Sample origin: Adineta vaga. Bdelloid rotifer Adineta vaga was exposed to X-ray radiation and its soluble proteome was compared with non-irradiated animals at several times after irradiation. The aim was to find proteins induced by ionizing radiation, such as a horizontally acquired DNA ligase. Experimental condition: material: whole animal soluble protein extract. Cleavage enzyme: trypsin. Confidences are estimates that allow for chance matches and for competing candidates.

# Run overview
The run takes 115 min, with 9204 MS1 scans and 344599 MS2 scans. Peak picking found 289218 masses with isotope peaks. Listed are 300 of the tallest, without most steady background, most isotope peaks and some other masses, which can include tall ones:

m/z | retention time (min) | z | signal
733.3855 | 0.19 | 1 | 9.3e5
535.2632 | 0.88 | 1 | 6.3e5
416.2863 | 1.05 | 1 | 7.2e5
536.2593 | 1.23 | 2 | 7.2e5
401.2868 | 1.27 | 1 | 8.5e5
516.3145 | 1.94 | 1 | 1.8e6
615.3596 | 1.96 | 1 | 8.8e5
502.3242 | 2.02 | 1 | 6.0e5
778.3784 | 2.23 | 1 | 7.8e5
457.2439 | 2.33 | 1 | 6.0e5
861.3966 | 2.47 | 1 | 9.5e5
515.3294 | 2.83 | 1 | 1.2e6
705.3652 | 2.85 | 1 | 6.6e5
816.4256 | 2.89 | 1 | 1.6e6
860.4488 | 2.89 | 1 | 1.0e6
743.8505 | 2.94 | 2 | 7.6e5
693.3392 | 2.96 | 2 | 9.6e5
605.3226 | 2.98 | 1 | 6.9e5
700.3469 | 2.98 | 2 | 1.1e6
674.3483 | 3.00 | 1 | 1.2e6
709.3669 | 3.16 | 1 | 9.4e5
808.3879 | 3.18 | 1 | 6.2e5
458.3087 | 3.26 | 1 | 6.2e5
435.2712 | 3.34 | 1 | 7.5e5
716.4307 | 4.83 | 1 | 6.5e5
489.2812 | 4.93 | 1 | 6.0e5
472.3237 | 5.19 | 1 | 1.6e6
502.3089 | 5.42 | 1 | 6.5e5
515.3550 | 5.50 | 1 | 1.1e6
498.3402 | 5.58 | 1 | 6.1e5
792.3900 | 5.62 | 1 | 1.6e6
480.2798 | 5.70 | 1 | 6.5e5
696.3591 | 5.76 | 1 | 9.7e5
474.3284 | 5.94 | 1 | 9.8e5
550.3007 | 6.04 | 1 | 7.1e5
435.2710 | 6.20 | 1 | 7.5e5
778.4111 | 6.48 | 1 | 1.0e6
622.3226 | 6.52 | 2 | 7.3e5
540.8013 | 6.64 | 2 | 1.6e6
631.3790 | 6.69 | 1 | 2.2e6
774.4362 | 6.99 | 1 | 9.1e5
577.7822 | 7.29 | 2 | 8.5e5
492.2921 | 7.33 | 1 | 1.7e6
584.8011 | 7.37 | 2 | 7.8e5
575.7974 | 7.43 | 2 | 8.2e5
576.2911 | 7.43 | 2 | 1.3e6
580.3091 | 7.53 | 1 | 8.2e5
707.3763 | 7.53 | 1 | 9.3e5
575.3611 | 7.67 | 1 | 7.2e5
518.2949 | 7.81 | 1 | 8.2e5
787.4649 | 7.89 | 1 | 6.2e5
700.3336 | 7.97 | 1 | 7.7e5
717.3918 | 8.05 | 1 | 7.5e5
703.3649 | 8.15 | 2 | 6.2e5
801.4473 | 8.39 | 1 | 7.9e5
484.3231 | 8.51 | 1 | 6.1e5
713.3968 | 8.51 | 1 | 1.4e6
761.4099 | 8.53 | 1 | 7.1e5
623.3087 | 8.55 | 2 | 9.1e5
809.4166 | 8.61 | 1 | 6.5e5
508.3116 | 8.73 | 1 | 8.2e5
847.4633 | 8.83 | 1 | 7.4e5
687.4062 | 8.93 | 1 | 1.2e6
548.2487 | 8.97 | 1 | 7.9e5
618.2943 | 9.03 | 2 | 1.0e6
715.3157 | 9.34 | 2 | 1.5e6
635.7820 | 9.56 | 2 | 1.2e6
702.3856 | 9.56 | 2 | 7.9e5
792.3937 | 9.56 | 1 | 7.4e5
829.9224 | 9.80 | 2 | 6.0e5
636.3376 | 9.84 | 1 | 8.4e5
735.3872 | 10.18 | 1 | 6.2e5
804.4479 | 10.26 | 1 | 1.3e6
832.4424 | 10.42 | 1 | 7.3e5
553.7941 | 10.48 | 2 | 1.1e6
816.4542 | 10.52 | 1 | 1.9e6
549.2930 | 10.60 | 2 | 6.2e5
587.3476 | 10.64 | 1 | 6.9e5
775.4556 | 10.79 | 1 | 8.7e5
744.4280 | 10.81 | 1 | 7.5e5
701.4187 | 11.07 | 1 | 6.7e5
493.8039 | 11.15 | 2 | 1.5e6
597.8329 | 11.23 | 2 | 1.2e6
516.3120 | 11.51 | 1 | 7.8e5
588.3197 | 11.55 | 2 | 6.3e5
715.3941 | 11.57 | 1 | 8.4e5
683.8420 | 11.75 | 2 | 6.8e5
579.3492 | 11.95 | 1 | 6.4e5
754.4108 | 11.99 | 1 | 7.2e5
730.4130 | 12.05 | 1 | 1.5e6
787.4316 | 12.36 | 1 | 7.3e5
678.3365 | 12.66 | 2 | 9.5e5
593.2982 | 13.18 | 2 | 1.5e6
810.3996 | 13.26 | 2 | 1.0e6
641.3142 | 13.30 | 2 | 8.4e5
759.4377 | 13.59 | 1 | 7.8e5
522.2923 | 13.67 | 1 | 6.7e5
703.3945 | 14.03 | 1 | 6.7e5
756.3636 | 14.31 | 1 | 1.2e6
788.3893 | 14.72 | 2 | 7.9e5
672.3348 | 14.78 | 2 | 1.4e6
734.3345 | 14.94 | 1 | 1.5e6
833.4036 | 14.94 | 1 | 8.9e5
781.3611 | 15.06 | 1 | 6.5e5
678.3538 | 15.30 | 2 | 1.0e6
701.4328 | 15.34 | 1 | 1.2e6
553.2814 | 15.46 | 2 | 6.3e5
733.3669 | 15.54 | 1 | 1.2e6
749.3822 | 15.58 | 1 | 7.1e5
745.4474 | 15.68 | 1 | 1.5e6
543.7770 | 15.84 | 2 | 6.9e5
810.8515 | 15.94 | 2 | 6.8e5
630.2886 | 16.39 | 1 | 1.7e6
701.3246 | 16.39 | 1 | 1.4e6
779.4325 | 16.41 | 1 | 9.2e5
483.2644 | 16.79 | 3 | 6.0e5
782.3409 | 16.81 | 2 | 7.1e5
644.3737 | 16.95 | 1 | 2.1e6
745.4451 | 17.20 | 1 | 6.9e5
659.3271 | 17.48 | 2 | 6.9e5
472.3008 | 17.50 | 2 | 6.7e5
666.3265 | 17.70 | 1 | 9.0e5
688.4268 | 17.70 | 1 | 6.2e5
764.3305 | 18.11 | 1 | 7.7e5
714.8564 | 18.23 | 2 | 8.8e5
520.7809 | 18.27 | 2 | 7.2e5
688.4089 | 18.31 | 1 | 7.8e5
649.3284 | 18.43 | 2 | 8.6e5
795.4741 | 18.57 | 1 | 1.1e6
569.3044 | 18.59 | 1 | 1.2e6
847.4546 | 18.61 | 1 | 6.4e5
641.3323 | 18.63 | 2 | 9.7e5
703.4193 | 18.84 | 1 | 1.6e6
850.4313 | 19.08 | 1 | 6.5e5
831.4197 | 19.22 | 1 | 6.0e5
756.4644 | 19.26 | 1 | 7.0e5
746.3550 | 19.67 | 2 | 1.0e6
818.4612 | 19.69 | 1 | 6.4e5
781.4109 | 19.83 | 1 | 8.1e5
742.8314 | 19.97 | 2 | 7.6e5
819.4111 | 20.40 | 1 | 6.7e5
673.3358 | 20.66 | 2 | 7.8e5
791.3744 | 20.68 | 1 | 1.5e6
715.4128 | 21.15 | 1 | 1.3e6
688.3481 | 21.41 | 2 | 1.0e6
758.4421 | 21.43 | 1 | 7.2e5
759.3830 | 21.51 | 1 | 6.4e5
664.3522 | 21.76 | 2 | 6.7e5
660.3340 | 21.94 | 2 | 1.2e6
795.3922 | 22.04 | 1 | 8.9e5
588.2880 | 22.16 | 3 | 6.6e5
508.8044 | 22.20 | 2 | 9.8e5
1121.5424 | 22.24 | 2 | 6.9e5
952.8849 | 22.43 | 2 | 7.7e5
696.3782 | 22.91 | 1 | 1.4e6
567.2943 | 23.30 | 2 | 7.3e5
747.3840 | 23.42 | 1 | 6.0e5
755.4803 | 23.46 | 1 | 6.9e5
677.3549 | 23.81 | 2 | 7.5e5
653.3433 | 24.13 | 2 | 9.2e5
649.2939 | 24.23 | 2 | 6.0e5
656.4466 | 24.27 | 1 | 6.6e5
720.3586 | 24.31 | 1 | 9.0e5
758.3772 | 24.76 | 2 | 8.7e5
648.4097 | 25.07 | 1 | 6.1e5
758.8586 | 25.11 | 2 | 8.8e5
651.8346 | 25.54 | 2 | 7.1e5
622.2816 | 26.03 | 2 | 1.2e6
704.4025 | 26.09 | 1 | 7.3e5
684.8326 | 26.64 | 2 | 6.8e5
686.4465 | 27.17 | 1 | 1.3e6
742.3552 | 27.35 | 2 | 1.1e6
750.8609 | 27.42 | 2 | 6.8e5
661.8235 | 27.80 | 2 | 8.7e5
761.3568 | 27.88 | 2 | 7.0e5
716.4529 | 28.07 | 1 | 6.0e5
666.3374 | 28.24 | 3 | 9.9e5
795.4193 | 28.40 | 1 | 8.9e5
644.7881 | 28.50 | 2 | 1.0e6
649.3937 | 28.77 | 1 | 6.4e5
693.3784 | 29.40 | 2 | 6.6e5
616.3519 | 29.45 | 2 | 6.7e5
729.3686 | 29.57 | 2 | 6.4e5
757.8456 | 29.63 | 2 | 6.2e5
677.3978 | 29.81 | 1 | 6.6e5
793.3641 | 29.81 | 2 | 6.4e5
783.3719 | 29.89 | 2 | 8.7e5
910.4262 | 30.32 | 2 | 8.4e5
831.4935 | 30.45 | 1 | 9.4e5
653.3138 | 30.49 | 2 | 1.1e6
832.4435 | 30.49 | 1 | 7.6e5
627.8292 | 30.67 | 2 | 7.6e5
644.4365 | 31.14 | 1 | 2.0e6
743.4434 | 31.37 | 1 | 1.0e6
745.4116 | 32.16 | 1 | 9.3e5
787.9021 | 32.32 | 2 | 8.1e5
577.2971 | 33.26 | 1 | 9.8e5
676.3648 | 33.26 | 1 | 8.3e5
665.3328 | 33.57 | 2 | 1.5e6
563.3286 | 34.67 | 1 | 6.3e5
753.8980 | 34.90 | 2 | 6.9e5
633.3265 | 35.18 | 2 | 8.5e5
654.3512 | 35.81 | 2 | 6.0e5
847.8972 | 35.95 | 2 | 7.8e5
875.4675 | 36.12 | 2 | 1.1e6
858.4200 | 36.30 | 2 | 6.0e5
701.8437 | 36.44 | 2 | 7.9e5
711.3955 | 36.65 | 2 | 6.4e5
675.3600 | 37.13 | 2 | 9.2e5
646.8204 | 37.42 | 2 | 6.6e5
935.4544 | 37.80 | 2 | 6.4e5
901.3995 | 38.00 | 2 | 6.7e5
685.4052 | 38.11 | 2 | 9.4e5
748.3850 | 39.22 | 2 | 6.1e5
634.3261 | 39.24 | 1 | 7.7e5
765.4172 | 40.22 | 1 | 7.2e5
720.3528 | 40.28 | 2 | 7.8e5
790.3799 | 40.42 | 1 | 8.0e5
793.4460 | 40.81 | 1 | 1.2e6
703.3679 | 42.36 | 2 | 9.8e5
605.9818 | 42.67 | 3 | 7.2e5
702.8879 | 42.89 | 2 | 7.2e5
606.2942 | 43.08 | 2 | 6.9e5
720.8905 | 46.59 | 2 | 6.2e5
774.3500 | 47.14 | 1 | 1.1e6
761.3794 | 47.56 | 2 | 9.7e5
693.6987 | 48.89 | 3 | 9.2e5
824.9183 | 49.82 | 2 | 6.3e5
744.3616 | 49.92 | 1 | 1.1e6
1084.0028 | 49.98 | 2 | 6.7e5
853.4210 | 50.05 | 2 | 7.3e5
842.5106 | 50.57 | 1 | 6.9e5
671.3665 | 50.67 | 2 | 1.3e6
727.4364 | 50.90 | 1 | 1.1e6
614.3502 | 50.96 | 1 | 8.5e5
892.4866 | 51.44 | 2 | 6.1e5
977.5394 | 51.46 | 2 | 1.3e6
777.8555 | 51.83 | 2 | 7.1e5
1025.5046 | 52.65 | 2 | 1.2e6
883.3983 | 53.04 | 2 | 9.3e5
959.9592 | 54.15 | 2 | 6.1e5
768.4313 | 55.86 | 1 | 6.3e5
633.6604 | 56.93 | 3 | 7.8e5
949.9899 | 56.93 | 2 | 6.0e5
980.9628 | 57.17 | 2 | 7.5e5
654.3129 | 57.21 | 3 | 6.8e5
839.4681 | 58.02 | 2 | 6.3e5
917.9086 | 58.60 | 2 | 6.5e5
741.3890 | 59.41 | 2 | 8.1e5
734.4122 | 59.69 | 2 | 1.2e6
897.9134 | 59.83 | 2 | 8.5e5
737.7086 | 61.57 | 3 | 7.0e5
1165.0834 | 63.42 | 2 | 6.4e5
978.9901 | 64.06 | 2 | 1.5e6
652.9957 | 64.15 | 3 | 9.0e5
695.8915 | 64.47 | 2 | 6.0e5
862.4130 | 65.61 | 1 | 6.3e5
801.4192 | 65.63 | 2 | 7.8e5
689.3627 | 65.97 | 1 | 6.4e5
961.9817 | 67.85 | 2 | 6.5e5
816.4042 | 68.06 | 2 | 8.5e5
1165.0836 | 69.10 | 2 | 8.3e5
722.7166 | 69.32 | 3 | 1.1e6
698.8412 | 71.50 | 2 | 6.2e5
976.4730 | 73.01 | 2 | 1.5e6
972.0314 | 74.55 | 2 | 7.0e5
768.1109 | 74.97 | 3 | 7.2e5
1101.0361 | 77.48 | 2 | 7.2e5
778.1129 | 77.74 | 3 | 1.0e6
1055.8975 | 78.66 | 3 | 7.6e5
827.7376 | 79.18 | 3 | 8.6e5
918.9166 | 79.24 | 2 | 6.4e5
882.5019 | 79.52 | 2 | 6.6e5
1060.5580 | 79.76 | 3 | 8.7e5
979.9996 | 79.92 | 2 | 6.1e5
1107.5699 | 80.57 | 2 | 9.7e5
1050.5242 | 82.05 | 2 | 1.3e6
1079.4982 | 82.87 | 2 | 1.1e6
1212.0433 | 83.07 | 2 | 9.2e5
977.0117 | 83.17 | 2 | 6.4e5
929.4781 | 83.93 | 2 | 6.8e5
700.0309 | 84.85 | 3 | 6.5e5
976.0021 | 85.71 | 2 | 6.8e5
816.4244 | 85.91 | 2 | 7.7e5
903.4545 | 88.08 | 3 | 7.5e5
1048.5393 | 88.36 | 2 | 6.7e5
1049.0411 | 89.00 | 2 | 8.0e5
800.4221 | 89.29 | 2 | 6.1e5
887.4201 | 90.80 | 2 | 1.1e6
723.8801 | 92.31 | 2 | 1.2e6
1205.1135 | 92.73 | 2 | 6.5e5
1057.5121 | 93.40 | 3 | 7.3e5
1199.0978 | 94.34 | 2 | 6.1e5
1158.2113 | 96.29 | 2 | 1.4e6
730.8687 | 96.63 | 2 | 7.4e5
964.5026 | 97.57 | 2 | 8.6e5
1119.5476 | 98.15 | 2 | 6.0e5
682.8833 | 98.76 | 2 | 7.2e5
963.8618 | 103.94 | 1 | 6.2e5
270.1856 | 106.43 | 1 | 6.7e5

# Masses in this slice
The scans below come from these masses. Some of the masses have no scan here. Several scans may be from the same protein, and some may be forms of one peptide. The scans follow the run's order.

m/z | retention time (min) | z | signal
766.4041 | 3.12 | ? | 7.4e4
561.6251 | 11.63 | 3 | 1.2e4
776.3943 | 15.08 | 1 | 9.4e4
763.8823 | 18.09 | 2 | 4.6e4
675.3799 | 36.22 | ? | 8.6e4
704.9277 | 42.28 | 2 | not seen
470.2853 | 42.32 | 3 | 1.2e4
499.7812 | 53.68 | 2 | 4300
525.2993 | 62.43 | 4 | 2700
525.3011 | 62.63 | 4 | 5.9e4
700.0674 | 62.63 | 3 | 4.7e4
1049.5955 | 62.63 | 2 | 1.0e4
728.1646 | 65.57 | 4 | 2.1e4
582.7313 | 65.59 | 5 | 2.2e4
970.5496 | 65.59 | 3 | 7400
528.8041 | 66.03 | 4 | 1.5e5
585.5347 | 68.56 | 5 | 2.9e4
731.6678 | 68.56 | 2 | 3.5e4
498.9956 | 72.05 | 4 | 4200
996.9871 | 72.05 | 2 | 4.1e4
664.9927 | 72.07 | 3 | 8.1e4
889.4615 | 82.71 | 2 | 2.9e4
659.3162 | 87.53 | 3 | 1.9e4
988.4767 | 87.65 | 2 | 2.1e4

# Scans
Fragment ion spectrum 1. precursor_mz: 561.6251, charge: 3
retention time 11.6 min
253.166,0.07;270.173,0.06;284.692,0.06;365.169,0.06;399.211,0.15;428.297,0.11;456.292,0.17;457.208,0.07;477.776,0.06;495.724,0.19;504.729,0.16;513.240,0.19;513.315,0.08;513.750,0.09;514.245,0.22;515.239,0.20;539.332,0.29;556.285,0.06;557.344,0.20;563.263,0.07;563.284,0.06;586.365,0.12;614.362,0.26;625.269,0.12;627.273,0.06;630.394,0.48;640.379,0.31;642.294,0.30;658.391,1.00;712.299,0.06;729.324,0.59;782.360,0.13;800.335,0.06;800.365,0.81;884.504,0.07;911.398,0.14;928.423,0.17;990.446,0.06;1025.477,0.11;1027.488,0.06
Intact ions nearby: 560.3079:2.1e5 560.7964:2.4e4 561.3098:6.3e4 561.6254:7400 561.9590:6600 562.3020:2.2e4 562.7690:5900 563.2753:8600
Fragment ions: {"253.166": "b2-NH3", "270.173": "b5-H2O^2", "365.169": "y6^2", "399.211": "y3", "428.297": "a4", "456.292": "b4", "477.776": "b9^2", "504.729": "y9-NH3^2", "513.240": "y9^2", "514.245": "y4", "539.332": "b5-H2O", "557.344": "b5", "625.269": "y5-NH3", "627.273": "int(PQASQD)", "630.394": "a6", "640.379": "b6-H2O", "642.294": "y5", "658.391": "b6", "712.299": "y6-NH3", "729.324": "y6", "782.360": "y7-H2O", "800.365": "y7", "911.398": "y8-NH3", "928.423": "y8", "1025.477": "y9"}
Peptide call: RLSVTTPQASQDAH[Oxidation]R
Estimated confidence: 70%
Other possibilities: another sequence or form (confidence 30%)
From: Uncharacterized protein (EDS130_LOCUS34245, A0A814PTV5, Adineta ricciae), if the peptide is right

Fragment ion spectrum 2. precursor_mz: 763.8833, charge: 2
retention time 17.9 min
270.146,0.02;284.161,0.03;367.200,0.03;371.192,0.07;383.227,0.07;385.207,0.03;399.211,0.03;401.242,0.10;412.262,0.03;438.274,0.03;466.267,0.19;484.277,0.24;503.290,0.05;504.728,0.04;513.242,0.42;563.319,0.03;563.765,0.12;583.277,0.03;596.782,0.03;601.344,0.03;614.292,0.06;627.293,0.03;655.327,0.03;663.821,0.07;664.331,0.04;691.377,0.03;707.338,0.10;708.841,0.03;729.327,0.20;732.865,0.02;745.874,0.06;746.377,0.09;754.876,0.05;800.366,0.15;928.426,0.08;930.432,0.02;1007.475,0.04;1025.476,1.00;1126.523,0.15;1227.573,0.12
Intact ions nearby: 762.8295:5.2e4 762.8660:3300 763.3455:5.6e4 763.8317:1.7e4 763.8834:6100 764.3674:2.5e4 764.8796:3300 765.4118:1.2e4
Fragment ions: {"383.227": "b4-H2O", "399.211": "y3", "401.242": "b4", "484.277": "b5-H2O", "504.728": "y9-NH3^2", "513.242": "y9^2", "563.765": "y10^2", "614.292": "y11^2", "663.821": "y12^2", "707.338": "y13^2", "729.327": "y6", "754.876": "parent-H2O^2", "800.366": "y7", "928.426": "y8", "1007.475": "y9-H2O", "1025.476": "y9", "1126.523": "y10", "1227.573": "y11"}
Peptide call: LSVTTPQASQDAH[Oxidation]R
Estimated confidence: 70%
Other possibilities: another sequence or form (confidence 30%)
From: Uncharacterized protein (EDS130_LOCUS34245, A0A814PTV5, Adineta ricciae), if the peptide is right

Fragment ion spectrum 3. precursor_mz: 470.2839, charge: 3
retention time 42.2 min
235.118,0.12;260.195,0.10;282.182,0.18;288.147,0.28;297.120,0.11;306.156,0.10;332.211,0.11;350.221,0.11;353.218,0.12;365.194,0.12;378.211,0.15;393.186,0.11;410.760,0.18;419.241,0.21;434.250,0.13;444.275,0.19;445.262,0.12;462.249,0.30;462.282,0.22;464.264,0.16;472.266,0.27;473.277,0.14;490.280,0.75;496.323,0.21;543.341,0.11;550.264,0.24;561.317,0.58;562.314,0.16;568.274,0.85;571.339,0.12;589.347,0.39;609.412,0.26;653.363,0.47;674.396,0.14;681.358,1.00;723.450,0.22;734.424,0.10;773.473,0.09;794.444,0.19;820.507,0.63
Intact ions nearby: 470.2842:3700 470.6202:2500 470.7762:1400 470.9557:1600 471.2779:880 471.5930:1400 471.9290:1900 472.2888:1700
Fragment ions: {"235.118": "b2", "260.195": "y2", "282.182": "int(PAI)", "288.147": "b3-H2O", "306.156": "b3", "350.221": "int(IHV)", "353.218": "int(PAIA)", "365.194": "int(NIH)", "410.760": "y7^2", "419.241": "b4", "462.249": "int(PNIH)", "462.282": "a5", "464.264": "int(NIHV)", "472.266": "b5-H2O", "490.280": "b5", "496.323": "y4", "561.317": "int(PNIHV)", "571.339": "b6-H2O", "589.347": "b6", "609.412": "y5", "674.396": "int(PNIHVI)", "723.450": "y6", "820.507": "y7"}
Peptide call: HPAIAVPNIHVIK
Estimated confidence: 99%
Other possibilities: none
From: Plectin/eS10 N-terminal domain-containing protein (XAT740_LOCUS55905, A0A816F708, Adineta ricciae)

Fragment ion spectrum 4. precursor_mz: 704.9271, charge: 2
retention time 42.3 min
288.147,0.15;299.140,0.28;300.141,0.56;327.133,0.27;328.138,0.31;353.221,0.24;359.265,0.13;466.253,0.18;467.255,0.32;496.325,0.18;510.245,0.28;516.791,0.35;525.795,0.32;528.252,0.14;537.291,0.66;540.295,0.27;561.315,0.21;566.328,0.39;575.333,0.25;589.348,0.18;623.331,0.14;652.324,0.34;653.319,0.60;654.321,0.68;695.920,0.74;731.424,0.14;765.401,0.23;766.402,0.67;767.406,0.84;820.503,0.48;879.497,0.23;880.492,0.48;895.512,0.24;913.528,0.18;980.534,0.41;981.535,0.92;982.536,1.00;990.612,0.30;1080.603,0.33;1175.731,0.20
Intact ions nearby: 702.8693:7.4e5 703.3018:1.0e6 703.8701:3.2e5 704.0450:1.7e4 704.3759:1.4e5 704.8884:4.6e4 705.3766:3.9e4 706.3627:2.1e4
The same neutral mass as scan 3, at another charge and at about the same time. Recurring here: scan 3's b6, y4 and y7.
Fragment ions: {"288.147": "b3-H2O", "353.221": "int(PAIA)", "359.265": "y3", "496.325": "y4", "516.791": "b10-H2O^2", "525.795": "b10^2", "561.315": "int(PNIHV)", "566.328": "b11-H2O^2", "575.333": "b11^2", "589.348": "b6", "695.920": "parent-H2O^2", "820.503": "y7", "895.512": "b9-H2O", "913.528": "b9", "990.612": "y9"}
Peptide call: HPAIAVPNIHVIK
Estimated confidence: 90%
Other possibilities: none
From: Plectin/eS10 N-terminal domain-containing protein (XAT740_LOCUS55905, A0A816F708, Adineta ricciae)

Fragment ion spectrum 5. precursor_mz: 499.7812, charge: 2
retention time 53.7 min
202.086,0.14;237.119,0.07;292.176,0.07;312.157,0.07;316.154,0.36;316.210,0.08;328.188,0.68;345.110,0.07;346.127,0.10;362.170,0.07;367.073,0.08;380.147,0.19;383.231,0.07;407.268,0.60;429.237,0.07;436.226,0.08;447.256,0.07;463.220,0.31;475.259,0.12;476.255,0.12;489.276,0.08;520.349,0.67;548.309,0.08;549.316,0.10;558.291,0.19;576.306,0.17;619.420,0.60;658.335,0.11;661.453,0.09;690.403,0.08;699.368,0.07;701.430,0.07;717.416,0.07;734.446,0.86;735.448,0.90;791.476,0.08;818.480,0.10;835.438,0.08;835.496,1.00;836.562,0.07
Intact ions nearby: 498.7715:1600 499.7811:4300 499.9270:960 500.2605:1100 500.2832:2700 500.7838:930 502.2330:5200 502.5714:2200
Fragment ions: {"316.154": "int(TDV)", "328.188": "int(DVI)", "380.147": "b3", "407.268": "y3", "429.237": "int(TDVI)", "475.259": "int(DVIF)", "520.349": "y4", "619.420": "y5", "717.416": "y6-NH3", "734.446": "y6", "835.496": "y7"}
Peptide call: YTDVIFLK
Estimated confidence: 99%
Other possibilities: none
From: Uncharacterized protein (EDS130_LOCUS34245, A0A814PTV5, Adineta ricciae)

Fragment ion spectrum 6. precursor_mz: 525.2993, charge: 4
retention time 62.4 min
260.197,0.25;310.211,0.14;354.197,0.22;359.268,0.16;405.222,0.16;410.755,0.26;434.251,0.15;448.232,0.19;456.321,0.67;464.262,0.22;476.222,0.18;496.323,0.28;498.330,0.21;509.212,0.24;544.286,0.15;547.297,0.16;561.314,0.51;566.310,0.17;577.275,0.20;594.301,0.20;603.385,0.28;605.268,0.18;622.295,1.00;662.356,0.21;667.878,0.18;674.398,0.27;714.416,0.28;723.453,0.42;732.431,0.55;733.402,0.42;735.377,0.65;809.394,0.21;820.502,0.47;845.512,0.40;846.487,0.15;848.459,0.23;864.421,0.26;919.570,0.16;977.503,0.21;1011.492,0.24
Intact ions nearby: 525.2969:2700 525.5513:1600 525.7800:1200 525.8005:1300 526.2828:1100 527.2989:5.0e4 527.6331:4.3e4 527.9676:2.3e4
Fragment ions: nothing assigned
Peptide call: unidentified

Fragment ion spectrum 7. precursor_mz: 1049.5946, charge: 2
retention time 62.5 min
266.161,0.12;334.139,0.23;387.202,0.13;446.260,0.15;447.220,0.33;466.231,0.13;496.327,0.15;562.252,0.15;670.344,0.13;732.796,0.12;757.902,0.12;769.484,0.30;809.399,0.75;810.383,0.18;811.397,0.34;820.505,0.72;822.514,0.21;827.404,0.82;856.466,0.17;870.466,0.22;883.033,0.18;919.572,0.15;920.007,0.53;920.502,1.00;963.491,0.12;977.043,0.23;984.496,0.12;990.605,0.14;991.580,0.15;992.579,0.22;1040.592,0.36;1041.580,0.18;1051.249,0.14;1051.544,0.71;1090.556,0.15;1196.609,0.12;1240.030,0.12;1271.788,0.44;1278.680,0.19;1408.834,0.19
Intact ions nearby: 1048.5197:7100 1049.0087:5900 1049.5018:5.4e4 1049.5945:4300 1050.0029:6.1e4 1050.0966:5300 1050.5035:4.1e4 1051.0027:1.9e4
Fragment ions: nothing assigned
Peptide call: unassigned

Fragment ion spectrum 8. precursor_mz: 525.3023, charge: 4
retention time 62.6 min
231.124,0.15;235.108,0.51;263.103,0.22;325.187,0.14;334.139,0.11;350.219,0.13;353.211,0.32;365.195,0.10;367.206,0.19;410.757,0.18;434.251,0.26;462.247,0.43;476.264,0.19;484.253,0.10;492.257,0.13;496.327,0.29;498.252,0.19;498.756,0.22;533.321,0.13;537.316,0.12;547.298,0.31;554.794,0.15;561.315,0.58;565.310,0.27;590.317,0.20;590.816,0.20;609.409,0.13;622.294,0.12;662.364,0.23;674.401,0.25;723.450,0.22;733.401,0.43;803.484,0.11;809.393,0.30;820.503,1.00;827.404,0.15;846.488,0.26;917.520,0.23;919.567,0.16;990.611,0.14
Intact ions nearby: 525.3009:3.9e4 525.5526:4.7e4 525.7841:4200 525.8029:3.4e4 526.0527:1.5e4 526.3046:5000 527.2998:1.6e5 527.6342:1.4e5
Fragment ions: nothing assigned
Peptide call: no confident match

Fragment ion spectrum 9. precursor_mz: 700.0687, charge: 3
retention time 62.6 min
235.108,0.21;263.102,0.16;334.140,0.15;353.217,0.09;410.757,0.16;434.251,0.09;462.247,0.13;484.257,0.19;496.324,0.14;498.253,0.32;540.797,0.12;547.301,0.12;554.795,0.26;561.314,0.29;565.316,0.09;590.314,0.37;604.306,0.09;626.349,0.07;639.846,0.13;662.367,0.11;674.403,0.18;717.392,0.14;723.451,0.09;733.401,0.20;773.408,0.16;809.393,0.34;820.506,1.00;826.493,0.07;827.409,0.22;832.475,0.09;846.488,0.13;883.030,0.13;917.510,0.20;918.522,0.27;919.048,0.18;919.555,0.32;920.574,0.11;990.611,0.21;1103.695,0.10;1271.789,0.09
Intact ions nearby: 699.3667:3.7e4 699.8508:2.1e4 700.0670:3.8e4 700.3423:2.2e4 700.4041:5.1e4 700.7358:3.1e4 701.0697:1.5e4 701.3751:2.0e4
Fragment ions: nothing assigned
Peptide call: unidentified

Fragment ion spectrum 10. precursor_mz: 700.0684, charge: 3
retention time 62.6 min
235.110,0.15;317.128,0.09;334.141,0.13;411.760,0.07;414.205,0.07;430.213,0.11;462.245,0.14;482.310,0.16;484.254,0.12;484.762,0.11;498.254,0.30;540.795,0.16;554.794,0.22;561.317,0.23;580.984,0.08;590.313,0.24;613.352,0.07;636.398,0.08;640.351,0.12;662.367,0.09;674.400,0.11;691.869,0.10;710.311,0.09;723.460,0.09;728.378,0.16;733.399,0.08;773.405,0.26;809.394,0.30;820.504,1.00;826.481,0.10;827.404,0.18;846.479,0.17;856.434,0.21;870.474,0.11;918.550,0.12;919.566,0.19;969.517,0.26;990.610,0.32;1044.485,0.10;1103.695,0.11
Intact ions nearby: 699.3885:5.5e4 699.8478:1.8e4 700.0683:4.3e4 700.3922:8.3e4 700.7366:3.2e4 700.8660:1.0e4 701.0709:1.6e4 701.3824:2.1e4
Fragment ions: nothing assigned
Peptide call: unassigned

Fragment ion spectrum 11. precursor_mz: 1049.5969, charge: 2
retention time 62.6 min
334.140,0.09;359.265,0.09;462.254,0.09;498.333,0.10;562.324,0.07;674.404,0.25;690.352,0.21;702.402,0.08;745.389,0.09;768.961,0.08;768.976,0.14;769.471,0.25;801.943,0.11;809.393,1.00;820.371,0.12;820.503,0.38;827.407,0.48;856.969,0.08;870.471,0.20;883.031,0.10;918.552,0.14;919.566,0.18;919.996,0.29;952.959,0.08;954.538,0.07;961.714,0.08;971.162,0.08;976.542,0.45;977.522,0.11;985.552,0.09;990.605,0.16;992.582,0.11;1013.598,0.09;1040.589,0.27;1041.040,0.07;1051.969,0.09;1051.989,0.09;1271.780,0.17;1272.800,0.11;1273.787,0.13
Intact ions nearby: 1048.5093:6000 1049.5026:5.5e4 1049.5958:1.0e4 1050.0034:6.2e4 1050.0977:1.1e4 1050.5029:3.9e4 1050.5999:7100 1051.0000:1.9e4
Fragment ions: nothing assigned
Peptide call: not identified

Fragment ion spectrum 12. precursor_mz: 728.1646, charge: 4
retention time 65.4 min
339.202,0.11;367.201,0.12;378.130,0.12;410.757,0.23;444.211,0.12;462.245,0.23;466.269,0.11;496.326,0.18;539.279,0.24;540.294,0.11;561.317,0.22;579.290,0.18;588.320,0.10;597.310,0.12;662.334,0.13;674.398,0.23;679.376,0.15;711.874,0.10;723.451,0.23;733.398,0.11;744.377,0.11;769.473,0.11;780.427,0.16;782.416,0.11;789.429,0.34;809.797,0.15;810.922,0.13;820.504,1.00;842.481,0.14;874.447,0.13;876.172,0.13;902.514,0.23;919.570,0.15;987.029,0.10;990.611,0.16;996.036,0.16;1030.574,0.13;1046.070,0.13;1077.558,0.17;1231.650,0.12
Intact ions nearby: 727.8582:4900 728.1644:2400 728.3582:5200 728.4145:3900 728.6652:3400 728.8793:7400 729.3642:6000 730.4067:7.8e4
Fragment ions: {"367.201": "b4-H2O", "410.757": "y7^2", "462.245": "b9-H2O^2", "466.269": "b5-H2O", "496.326": "y4", "561.317": "int(PNIHV)", "674.398": "int(PNIHVI)", "723.451": "y6", "810.922": "b15-H2O^2", "820.504": "y7", "842.481": "y23^3", "919.570": "y8", "987.029": "b19-H2O^2", "990.611": "y9", "996.036": "b19^2"}
Peptide call: EGVVVAEKD[Methyl]FGLDKHPAIAVPNIHVIK
Estimated confidence: 10%
Other possibilities: EGVVVAEKDFGLD[Methyl]KHPAIAVPNIHVIK (confidence 10%); EGVVVAE[Methyl]KDFGLDKHPAIAVPNIHVIK (confidence 10%); another sequence or form (confidence 70%)
Too few site-determining ions to place the modification firmly.
From: Plectin/eS10 N-terminal domain-containing protein (XAT740_LOCUS55905, A0A816F708, Adineta ricciae), if the peptide is right

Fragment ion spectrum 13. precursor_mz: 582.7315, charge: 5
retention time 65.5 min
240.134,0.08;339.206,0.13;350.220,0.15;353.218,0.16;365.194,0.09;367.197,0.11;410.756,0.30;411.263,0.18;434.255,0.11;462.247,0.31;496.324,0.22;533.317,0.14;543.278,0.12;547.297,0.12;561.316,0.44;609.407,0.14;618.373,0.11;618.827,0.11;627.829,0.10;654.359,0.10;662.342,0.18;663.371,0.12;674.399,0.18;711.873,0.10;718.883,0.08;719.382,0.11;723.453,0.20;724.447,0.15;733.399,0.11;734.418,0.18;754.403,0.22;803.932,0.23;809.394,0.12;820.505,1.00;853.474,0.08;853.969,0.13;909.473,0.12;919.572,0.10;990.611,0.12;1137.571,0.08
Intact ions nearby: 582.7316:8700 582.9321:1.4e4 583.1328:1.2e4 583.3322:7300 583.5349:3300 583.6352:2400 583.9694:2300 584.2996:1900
Fragment ions: {"350.220": "int(IHV)", "353.218": "int(PAIA)", "365.194": "int(NIH)", "367.197": "b4-H2O", "410.756": "y7^2", "462.247": "int(PNIH)", "496.324": "y4", "561.316": "int(PNIHV)", "609.407": "y5", "674.399": "int(PNIHVI)", "723.453": "y6", "820.505": "y7", "909.473": "b9-H2O", "919.572": "y8", "990.611": "y9"}
Peptide call: EGVVVAEKDFGLD[Methyl]KHPAIAVPNIHVIK
Estimated confidence: 20%
Other possibilities: EGVVVAEKD[Methyl]FGLDKHPAIAVPNIHVIK (confidence 5%); another sequence or form (confidence 75%)
Too few site-determining ions to place the modification firmly.
From: Plectin/eS10 N-terminal domain-containing protein (XAT740_LOCUS55905, A0A816F708, Adineta ricciae), if the peptide is right

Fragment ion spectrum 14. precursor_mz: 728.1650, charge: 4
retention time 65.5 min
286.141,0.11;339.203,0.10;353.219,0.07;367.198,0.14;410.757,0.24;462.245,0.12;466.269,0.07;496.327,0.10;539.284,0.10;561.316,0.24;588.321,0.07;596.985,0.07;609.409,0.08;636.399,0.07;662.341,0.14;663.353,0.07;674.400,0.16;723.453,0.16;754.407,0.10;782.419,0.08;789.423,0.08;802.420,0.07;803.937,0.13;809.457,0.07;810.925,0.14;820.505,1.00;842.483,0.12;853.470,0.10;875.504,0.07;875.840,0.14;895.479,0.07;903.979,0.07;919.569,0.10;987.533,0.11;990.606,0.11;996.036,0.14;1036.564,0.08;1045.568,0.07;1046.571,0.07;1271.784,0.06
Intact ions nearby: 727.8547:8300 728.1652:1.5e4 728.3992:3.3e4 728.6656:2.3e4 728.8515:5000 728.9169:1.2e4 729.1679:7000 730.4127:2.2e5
Fragment ions: nothing assigned
Peptide call: not identified

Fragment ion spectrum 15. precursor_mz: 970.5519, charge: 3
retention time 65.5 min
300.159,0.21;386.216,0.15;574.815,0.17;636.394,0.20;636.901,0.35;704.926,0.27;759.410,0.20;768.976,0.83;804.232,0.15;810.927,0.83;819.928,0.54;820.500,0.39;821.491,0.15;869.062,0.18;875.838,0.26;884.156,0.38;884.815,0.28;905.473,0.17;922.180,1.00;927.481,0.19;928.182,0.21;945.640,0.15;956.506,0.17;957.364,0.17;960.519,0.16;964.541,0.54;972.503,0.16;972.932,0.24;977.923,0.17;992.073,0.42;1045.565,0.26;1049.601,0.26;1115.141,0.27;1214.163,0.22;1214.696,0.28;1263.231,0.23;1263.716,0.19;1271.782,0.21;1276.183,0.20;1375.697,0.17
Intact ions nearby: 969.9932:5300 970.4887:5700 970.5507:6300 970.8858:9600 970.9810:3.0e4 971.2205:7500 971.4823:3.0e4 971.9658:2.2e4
Fragment ions: nothing assigned
Peptide call: none found

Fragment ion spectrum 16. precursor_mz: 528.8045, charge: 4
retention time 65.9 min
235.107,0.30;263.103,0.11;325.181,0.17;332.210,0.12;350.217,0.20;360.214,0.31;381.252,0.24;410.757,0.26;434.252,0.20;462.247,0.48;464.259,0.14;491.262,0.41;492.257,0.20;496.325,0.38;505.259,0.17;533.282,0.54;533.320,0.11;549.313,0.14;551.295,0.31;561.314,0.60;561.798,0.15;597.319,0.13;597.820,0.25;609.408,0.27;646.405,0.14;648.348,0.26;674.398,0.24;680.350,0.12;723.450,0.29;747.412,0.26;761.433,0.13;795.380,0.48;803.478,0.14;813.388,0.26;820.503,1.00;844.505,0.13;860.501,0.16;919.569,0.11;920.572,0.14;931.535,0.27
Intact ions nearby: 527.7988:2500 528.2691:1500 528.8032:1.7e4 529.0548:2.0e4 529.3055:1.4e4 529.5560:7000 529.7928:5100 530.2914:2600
Fragment ions: nothing assigned
Peptide call: unidentified

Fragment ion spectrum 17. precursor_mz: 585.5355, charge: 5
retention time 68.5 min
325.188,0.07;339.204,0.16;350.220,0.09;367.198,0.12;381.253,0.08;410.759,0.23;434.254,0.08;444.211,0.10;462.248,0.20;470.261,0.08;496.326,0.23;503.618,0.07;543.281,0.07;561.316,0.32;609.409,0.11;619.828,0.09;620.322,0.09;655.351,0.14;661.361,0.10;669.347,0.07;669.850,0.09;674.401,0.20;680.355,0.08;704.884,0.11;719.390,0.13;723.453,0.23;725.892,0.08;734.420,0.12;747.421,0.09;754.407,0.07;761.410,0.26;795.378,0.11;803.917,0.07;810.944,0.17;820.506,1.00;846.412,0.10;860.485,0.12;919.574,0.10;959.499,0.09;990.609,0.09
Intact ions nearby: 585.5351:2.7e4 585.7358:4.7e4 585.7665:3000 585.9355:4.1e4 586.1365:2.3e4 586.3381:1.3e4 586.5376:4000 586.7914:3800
Fragment ions: {"325.188": "int(PNI)", "350.220": "int(IHV)", "367.198": "b4-H2O", "381.253": "int(IAVP)", "410.759": "y7^2", "434.254": "int(KHPA)", "462.248": "int(PNIH)", "496.326": "y4", "543.281": "b10-NH3^2", "561.316": "int(PNIHV)", "609.409": "y5", "674.401": "int(PNIHVI)", "723.453": "y6", "820.506": "y7", "919.574": "y8", "990.609": "y9"}
Peptide call: EGVVVAE[Methyl]KD[Methyl]FGLDKHPAIAVPNIHVIK
Estimated confidence: 10%
Other possibilities: EGVVVAE[Methyl]KDFGLD[Methyl]KHPAIAVPNIHVIK (confidence 10%); EGVVVAEKD[Methyl]FGLD[Methyl]KHPAIAVPNIHVIK (confidence 10%); another sequence or form (confidence 70%)
Too few site-determining ions to place the modification firmly.
From: Plectin/eS10 N-terminal domain-containing protein (XAT740_LOCUS55905, A0A816F708, Adineta ricciae), if the peptide is right

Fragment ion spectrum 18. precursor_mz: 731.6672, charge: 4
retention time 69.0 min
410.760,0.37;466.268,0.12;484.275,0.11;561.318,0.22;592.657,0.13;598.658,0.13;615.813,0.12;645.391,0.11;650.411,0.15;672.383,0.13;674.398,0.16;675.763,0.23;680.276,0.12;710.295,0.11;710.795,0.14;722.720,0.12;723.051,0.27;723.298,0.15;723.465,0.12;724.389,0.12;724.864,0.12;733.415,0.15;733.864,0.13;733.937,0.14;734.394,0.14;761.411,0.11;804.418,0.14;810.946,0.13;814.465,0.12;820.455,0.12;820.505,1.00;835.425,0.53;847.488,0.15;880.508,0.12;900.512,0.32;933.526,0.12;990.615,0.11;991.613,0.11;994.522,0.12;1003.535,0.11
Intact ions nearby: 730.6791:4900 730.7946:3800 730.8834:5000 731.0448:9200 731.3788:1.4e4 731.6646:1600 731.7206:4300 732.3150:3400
Fragment ions: nothing assigned
Peptide call: no confident match

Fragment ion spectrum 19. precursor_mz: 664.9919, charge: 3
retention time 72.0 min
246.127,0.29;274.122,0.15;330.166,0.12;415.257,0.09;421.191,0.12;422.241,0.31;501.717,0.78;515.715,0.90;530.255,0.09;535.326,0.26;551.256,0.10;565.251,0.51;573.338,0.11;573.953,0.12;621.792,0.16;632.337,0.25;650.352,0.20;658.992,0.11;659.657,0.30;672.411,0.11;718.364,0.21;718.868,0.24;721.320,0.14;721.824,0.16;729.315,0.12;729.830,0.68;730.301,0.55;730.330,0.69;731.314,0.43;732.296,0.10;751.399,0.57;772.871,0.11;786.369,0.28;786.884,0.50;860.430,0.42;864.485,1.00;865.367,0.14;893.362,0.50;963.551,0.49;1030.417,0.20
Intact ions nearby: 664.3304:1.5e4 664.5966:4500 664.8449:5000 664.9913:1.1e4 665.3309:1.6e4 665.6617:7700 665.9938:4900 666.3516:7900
Fragment ions: {"246.127": "a2", "274.122": "b2", "330.166": "int(LTD)", "421.191": "b3", "422.241": "y3", "515.715": "b8^2", "535.326": "y4", "565.251": "b9^2", "573.953": "y14^3", "621.792": "b10^2", "632.337": "y10^2", "650.352": "y5", "658.992": "parent-H2O^3", "718.364": "y12^2", "718.868": "y12^2 13C", "729.830": "b12^2", "730.301": "b6", "730.330": "b12^2 13C", "751.399": "y6", "786.369": "b13^2", "860.430": "y14^2", "864.485": "y7", "865.367": "a7", "893.362": "b7", "963.551": "y8", "1030.417": "b8"}
Peptide call: C[Carbamidomethyl]IFHGDYHVLTDIFQK
Estimated confidence: 99%
Other possibilities: none
From: Uncharacterized protein (EDS130_LOCUS34245, A0A814PTV5, Adineta ricciae)

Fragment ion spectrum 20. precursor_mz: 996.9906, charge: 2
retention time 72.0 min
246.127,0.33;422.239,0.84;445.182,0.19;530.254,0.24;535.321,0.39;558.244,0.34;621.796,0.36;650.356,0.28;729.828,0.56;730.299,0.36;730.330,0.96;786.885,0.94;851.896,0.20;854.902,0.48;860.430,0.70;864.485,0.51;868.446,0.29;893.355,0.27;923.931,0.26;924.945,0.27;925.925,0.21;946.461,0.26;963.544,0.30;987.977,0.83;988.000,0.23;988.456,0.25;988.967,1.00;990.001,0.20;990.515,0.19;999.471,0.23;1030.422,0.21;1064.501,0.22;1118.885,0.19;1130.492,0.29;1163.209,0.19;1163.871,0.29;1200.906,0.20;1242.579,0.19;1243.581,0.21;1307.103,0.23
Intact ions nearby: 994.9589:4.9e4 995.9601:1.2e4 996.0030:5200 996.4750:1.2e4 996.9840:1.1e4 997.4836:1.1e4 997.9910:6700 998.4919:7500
The same neutral mass as scan 19, at another charge and at about the same time. Recurring here: that scan's b10^2, b12^2, y3, y4, y5, y7, y8 and y14^2.
Fragment ions: {"246.127": "a2", "422.239": "y3", "530.254": "a4", "535.321": "y4", "558.244": "b4", "621.796": "b10^2", "650.356": "y5", "729.828": "b12^2", "730.299": "b6", "730.330": "b12^2 13C", "786.885": "y13^2", "860.430": "y14^2", "864.485": "y7", "893.355": "b7", "923.931": "b15^2", "963.544": "y8", "987.977": "parent-H2O^2", "988.456": "parent-NH3^2", "1030.422": "b8", "1242.579": "b10", "1243.581": "b10 13C"}
Peptide call: C[Carbamidomethyl]IFHGDYHVLTDIFQK
Estimated confidence: 99%
Other possibilities: none
From: Uncharacterized protein (EDS130_LOCUS34245, A0A814PTV5, Adineta ricciae)

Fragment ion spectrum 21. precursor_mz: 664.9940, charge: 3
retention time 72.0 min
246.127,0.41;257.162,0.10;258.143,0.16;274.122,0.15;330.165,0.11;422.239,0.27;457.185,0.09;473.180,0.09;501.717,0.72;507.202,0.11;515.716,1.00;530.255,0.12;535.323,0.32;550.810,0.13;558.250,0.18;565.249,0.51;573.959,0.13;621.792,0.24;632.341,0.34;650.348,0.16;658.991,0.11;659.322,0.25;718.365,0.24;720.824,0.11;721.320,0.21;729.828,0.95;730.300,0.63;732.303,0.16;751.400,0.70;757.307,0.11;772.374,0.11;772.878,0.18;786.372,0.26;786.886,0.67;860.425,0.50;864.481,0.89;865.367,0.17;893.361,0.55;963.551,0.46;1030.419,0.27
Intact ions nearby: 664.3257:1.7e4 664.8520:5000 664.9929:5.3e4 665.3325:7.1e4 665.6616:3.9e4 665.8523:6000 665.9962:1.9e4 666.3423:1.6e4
The same precursor as scan 19 and at about the same time. The peaks in common include that scan's y5, y6, y7, y8, y10^2, y12^2, y14^2 and y14^3.
Fragment ions: {"246.127": "a2", "257.162": "y2-H2O", "258.143": "y2-NH3", "274.122": "b2", "330.165": "int(LTD)", "422.239": "y3", "457.185": "int(FHGD)", "473.180": "int(HGDY)", "515.716": "b8^2", "530.255": "a4", "535.323": "y4", "550.810": "y9^2", "558.250": "b4", "565.249": "b9^2", "573.959": "y14^3", "621.792": "b10^2", "632.341": "y10^2", "650.348": "y5", "658.991": "parent-H2O^3", "659.322": "parent-NH3^3", "718.365": "y12^2", "720.824": "b12-H2O^2", "729.828": "b12^2", "730.300": "b6", "751.400": "y6", "786.372": "b13^2", "786.886": "y13^2", "860.425": "y14^2", "864.481": "y7", "865.367": "a7", "893.361": "b7", "963.551": "y8", "1030.419": "b8"}
Peptide call: C[Carbamidomethyl]IFHGDYHVLTDIFQK
Estimated confidence: 99%
Other possibilities: none
From: Uncharacterized protein (EDS130_LOCUS34245, A0A814PTV5, Adineta ricciae)

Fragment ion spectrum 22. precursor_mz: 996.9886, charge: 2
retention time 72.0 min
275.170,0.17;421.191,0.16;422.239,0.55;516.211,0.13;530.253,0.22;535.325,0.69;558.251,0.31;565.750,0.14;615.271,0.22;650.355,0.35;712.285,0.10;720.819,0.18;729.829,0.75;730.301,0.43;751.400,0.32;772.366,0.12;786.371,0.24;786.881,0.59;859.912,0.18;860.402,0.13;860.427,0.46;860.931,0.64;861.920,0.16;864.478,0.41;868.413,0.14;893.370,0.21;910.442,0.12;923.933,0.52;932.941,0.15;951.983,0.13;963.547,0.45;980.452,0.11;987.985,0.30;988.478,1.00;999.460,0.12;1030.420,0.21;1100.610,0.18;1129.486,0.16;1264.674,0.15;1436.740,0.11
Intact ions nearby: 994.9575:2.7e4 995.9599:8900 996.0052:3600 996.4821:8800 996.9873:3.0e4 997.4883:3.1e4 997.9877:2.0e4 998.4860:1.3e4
The same neutral mass as scan 21, in a different charge state and at about the same time. The peaks in common include that scan's b13^2, y3, y4, y5, y6, y7, y8 and y14^2.
Fragment ions: {"275.170": "y2", "421.191": "b3", "422.239": "y3", "530.253": "a4", "535.325": "y4", "558.251": "b4", "615.271": "b5", "650.355": "y5", "712.285": "b6-H2O", "720.819": "b12-H2O^2", "729.829": "b12^2", "730.301": "b6", "751.400": "y6", "786.371": "b13^2", "859.912": "b14^2", "860.427": "y14^2", "860.931": "y14^2 13C", "864.478": "y7", "893.370": "b7", "923.933": "b15^2", "963.547": "y8", "987.985": "parent-H2O^2", "988.478": "parent-NH3^2", "1030.420": "b8", "1100.610": "y9", "1129.486": "b9"}
Peptide call: C[Carbamidomethyl]IFHGDYHVLTDIFQK
Estimated confidence: 99%
Other possibilities: none
From: Uncharacterized protein (EDS130_LOCUS34245, A0A814PTV5, Adineta ricciae)

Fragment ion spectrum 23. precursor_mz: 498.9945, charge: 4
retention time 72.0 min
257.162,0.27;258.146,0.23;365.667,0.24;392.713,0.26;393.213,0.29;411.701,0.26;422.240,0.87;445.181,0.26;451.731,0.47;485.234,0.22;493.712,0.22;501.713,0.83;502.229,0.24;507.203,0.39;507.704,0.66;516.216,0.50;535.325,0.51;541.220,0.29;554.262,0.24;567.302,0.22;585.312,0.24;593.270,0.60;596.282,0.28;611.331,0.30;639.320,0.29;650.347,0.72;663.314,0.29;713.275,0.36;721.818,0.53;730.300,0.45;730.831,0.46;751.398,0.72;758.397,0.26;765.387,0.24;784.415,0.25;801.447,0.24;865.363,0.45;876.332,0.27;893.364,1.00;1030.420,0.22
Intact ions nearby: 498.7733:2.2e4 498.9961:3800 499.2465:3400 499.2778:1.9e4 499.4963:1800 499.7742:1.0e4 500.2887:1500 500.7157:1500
Same neutral mass as scan 19, at another charge and at about the same time. Recurring here: scan 19's b6, b7, b8, y3, y4, y5 and y6.
Fragment ions: {"257.162": "y2-H2O", "258.146": "y2-NH3", "422.240": "y3", "535.325": "y4", "650.347": "y5", "663.314": "b11-H2O^2", "730.300": "b6", "751.398": "y6", "865.363": "a7", "893.364": "b7", "1030.420": "b8"}
Peptide call: C[Carbamidomethyl]IFHGDYHVLTDIFQK
Estimated confidence: 90%
Other possibilities: none
From: Uncharacterized protein (EDS130_LOCUS34245, A0A814PTV5, Adineta ricciae)

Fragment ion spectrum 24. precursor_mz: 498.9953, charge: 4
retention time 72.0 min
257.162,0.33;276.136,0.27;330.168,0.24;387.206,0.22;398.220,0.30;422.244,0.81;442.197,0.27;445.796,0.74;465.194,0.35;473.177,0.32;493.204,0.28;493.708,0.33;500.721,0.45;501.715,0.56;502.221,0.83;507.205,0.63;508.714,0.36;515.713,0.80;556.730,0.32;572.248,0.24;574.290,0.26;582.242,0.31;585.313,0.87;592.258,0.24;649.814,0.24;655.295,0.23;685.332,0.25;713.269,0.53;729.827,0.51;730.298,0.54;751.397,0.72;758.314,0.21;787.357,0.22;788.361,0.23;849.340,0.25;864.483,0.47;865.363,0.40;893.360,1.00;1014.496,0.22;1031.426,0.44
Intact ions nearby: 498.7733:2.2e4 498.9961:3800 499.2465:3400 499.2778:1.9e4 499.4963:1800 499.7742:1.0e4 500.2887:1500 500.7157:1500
The same neutral mass as scan 19, in a different charge state and at about the same time. The peaks in common include that scan's b6, b7, b8^2, b12^2, y3, y6 and y7.
Fragment ions: {"257.162": "y2-H2O", "330.168": "int(LTD)", "398.220": "int(IFH)", "422.244": "y3", "473.177": "int(HGDY)", "515.713": "b8^2", "729.827": "b12^2", "730.298": "b6", "751.397": "y6", "864.483": "y7", "865.363": "a7", "893.360": "b7"}
Peptide call: C[Carbamidomethyl]IFHGDYHVLTDIFQK
Estimated confidence: 90%
Other possibilities: none
From: Uncharacterized protein (EDS130_LOCUS34245, A0A814PTV5, Adineta ricciae)

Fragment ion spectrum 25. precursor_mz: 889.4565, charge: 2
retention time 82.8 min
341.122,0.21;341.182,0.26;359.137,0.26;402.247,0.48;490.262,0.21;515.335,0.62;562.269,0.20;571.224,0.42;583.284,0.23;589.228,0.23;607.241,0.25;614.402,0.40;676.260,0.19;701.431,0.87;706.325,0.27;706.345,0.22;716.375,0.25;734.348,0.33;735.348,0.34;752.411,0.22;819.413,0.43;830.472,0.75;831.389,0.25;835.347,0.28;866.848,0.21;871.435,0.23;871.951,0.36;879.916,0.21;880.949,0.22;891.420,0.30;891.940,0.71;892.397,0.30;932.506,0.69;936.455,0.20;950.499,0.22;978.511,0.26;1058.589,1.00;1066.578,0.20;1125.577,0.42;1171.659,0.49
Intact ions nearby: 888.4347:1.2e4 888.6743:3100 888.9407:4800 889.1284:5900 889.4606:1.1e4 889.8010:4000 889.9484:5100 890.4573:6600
Fragment ions: {"359.137": "b4-H2O", "402.247": "y3", "515.335": "y4", "589.228": "b6-H2O", "607.241": "b6", "614.402": "y5", "701.431": "y6", "830.472": "y7", "835.347": "b8", "880.949": "parent-NH3^2", "1058.589": "y9", "1171.659": "y10"}
Peptide call: GMSTTEIDLESVLQVR
Estimated confidence: 99%
Other possibilities: none
From: Uncharacterized protein (EDS130_LOCUS34245, A0A814PTV5, Adineta ricciae)

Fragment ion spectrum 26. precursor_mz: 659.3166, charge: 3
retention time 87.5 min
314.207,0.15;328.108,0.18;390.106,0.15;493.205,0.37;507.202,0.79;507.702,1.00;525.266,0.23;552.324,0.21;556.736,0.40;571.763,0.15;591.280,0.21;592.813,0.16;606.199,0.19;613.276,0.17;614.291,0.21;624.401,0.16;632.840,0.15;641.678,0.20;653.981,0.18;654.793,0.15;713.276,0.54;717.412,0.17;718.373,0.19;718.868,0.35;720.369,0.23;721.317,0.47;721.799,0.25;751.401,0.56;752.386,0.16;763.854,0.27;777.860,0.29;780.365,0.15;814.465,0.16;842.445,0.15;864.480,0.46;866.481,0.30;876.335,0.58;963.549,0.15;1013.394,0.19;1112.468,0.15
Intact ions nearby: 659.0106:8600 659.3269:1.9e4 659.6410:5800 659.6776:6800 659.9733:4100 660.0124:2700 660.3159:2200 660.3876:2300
Against scan 23, the neutral mass is about 17.02 Da lighter. Recurring here: scan 23's y6. Moved by the same mass: scan 23's b6 to 713.276, b7 to 876.335, b8 to 1013.394.
Fragment ions: {"314.207": "int(VLT)", "507.202": "b8^2", "507.702": "b8^2 13C", "556.736": "b9^2", "613.276": "b10^2", "654.793": "b11-H2O^2", "713.276": "b6", "718.373": "y12^2", "721.317": "b12^2", "751.401": "y6", "777.860": "b13^2", "864.480": "y7", "876.335": "b7", "963.549": "y8", "1013.394": "b8", "1112.468": "b9"}
Peptide call: C[Pyro-carbamidomethyl]IFHGDYHVLTDIFQK
Estimated confidence: 70%
Other possibilities: another sequence or form (confidence 30%)
From: Uncharacterized protein (EDS130_LOCUS34245, A0A814PTV5, Adineta ricciae), if the peptide is right

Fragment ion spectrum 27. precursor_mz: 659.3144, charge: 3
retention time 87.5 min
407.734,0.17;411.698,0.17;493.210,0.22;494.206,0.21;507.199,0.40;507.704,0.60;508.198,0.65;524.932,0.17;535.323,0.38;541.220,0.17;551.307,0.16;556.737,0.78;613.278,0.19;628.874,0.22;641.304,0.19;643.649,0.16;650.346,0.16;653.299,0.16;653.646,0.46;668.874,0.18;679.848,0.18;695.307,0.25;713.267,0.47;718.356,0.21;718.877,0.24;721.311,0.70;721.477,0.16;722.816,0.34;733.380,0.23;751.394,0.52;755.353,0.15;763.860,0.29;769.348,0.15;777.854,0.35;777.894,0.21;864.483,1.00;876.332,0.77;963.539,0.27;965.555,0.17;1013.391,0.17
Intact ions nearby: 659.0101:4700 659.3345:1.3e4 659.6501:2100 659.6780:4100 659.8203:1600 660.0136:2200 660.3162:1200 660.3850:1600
Relative to scan 23, this peptide measures about 17.03 Da lighter. Recurring here: scan 23's y4, y5 and y6. Moved by the same mass: scan 23's b6 to 713.267, b7 to 876.332, b8 to 1013.391.
Fragment ions: {"507.199": "b8^2", "524.932": "y13^3", "535.323": "y4", "541.220": "b4", "556.737": "b9^2", "613.278": "b10^2", "650.346": "y5", "653.646": "parent-NH3^3", "713.267": "b6", "718.356": "y12^2", "721.311": "b12^2", "733.380": "y6-H2O", "751.394": "y6", "777.854": "b13^2", "777.894": "y13-H2O^2", "864.483": "y7", "876.332": "b7", "963.539": "y8", "1013.391": "b8"}
Peptide call: C[Pyro-carbamidomethyl]IFHGDYHVLTDIFQK
Estimated confidence: 70%
Other possibilities: another sequence or form (confidence 30%)
From: Uncharacterized protein (EDS130_LOCUS34245, A0A814PTV5, Adineta ricciae), if the peptide is right

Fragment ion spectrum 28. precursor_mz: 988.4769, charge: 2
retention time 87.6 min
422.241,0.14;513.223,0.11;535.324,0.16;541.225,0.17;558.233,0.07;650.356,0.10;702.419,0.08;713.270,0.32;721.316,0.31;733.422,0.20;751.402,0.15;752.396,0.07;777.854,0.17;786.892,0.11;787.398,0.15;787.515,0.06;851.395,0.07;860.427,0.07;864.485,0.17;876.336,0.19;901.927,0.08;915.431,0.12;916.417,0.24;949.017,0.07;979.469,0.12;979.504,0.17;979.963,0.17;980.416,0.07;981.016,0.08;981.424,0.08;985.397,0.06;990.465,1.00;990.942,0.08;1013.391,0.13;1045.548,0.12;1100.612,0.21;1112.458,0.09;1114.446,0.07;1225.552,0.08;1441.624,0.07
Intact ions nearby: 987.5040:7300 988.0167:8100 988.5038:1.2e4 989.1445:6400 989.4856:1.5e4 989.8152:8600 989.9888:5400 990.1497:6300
Compared with scan 23, this peptide measures about 17.01 Da lighter. Recurring here: scan 23's y3, y4, y5 and y6. Shifted by that mass: scan 23's b7 to 876.336, b8 to 1013.391.
Fragment ions: {"422.241": "y3", "535.324": "y4", "541.225": "b4", "650.356": "y5", "713.270": "b6", "721.316": "b12^2", "751.402": "y6", "777.854": "b13^2", "786.892": "y13^2", "787.398": "y13^2 13C", "851.395": "b14^2", "860.427": "y14^2", "864.485": "y7", "876.336": "b7", "915.431": "b15^2", "979.469": "parent-H2O^2", "979.963": "parent-NH3^2", "985.397": "a8", "1013.391": "b8", "1100.612": "y9", "1112.458": "b9", "1225.552": "b10", "1441.624": "b12"}
Peptide call: C[Pyro-carbamidomethyl]IFHGDYHVLTDIFQK
Estimated confidence: 75%
Other possibilities: another sequence or form (confidence 25%)
From: Uncharacterized protein (EDS130_LOCUS34245, A0A814PTV5, Adineta ricciae), if the peptide is right

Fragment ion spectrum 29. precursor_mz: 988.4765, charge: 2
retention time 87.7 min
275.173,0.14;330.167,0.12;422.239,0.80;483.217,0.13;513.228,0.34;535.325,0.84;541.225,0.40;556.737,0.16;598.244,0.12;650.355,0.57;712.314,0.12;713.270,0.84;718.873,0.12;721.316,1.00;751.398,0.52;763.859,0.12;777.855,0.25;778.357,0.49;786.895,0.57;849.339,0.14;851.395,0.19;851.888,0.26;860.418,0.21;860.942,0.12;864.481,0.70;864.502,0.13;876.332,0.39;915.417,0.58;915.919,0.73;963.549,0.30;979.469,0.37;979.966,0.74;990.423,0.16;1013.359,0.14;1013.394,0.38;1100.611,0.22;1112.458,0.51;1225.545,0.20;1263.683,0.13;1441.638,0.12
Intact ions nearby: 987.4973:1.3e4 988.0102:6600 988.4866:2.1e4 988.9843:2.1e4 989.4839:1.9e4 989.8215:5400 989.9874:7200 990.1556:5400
Relative to scan 23, the neutral mass is about 17.01 Da lighter. Recurring here: that scan's y3, y4, y5 and y6. Moved by the same mass: scan 23's b8 to 1013.394.
Fragment ions: {"275.173": "y2", "330.167": "int(LTD)", "422.239": "y3", "513.228": "a4", "535.325": "y4", "541.225": "b4", "556.737": "b9^2", "598.244": "b5", "650.355": "y5", "712.314": "b12-H2O^2", "713.270": "b6", "721.316": "b12^2", "751.398": "y6", "777.855": "b13^2", "786.895": "y13^2", "851.395": "b14^2", "860.418": "y14^2", "864.481": "y7", "876.332": "b7", "915.417": "b15^2", "915.919": "b15^2 13C", "963.549": "y8", "979.469": "parent-H2O^2", "979.966": "parent-NH3^2", "1013.394": "b8", "1100.611": "y9", "1112.458": "b9", "1225.545": "b10", "1263.683": "y10", "1441.638": "b12"}
Peptide call: C[Pyro-carbamidomethyl]IFHGDYHVLTDIFQK
Estimated confidence: 75%
Other possibilities: another sequence or form (confidence 25%)
From: Uncharacterized protein (EDS130_LOCUS34245, A0A814PTV5, Adineta ricciae), if the peptide is right

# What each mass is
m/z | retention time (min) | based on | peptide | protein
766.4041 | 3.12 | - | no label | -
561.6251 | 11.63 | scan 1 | RLSVTTPQASQDAH[Oxidation]R (uncertain) | Uncharacterized protein (A0A814PTV5), if the peptide is right
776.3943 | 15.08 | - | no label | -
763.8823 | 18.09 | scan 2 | LSVTTPQASQDAH[Oxidation]R (uncertain) | Uncharacterized protein (A0A814PTV5), if the peptide is right
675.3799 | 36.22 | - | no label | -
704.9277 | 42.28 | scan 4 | HPAIAVPNIHVIK | Plectin/eS10 N-terminal domain-containing protein (A0A816F708)
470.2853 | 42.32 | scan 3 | HPAIAVPNIHVIK | Plectin/eS10 N-terminal domain-containing protein (A0A816F708)
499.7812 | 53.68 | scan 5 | YTDVIFLK | Uncharacterized protein (A0A814PTV5)
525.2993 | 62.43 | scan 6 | no label | -
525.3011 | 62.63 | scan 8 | no label | -
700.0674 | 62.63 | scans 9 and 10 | no label | -
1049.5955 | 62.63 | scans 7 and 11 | no label | -
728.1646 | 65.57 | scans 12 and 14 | EGVVVAEKD[Methyl]FGLDKHPAIAVPNIHVIK (only a guess) | Plectin/eS10 N-terminal domain-containing protein (A0A816F708), if the peptide is right
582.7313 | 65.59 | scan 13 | EGVVVAEKDFGLD[Methyl]KHPAIAVPNIHVIK (only a guess) | Plectin/eS10 N-terminal domain-containing protein (A0A816F708), if the peptide is right
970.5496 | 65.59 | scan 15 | no label | -
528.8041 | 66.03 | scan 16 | no label | -
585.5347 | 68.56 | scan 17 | EGVVVAE[Methyl]KD[Methyl]FGLDKHPAIAVPNIHVIK (only a guess) | Plectin/eS10 N-terminal domain-containing protein (A0A816F708), if the peptide is right
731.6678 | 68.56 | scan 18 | no label | -
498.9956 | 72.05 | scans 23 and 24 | C[Carbamidomethyl]IFHGDYHVLTDIFQK | Uncharacterized protein (A0A814PTV5)
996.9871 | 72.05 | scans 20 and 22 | C[Carbamidomethyl]IFHGDYHVLTDIFQK | Uncharacterized protein (A0A814PTV5)
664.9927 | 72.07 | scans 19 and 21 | C[Carbamidomethyl]IFHGDYHVLTDIFQK | Uncharacterized protein (A0A814PTV5)
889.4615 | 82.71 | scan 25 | GMSTTEIDLESVLQVR | Uncharacterized protein (A0A814PTV5)
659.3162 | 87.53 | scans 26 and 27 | C[Pyro-carbamidomethyl]IFHGDYHVLTDIFQK (uncertain) | Uncharacterized protein (A0A814PTV5), if the peptide is right
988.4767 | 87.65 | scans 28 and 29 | C[Pyro-carbamidomethyl]IFHGDYHVLTDIFQK (uncertain) | Uncharacterized protein (A0A814PTV5), if the peptide is right

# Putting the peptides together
- Scans 5, 19, 20, 21, 22, 23, 24 and 25: 3 peptides of Uncharacterized protein (EDS130_LOCUS34245, A0A814PTV5, Adineta ricciae). These scans cover residues 46-61, 79-86 and 100-115 of its 204 residues. Scans 1, 2, 26, 27, 28 and 29 may belong here too.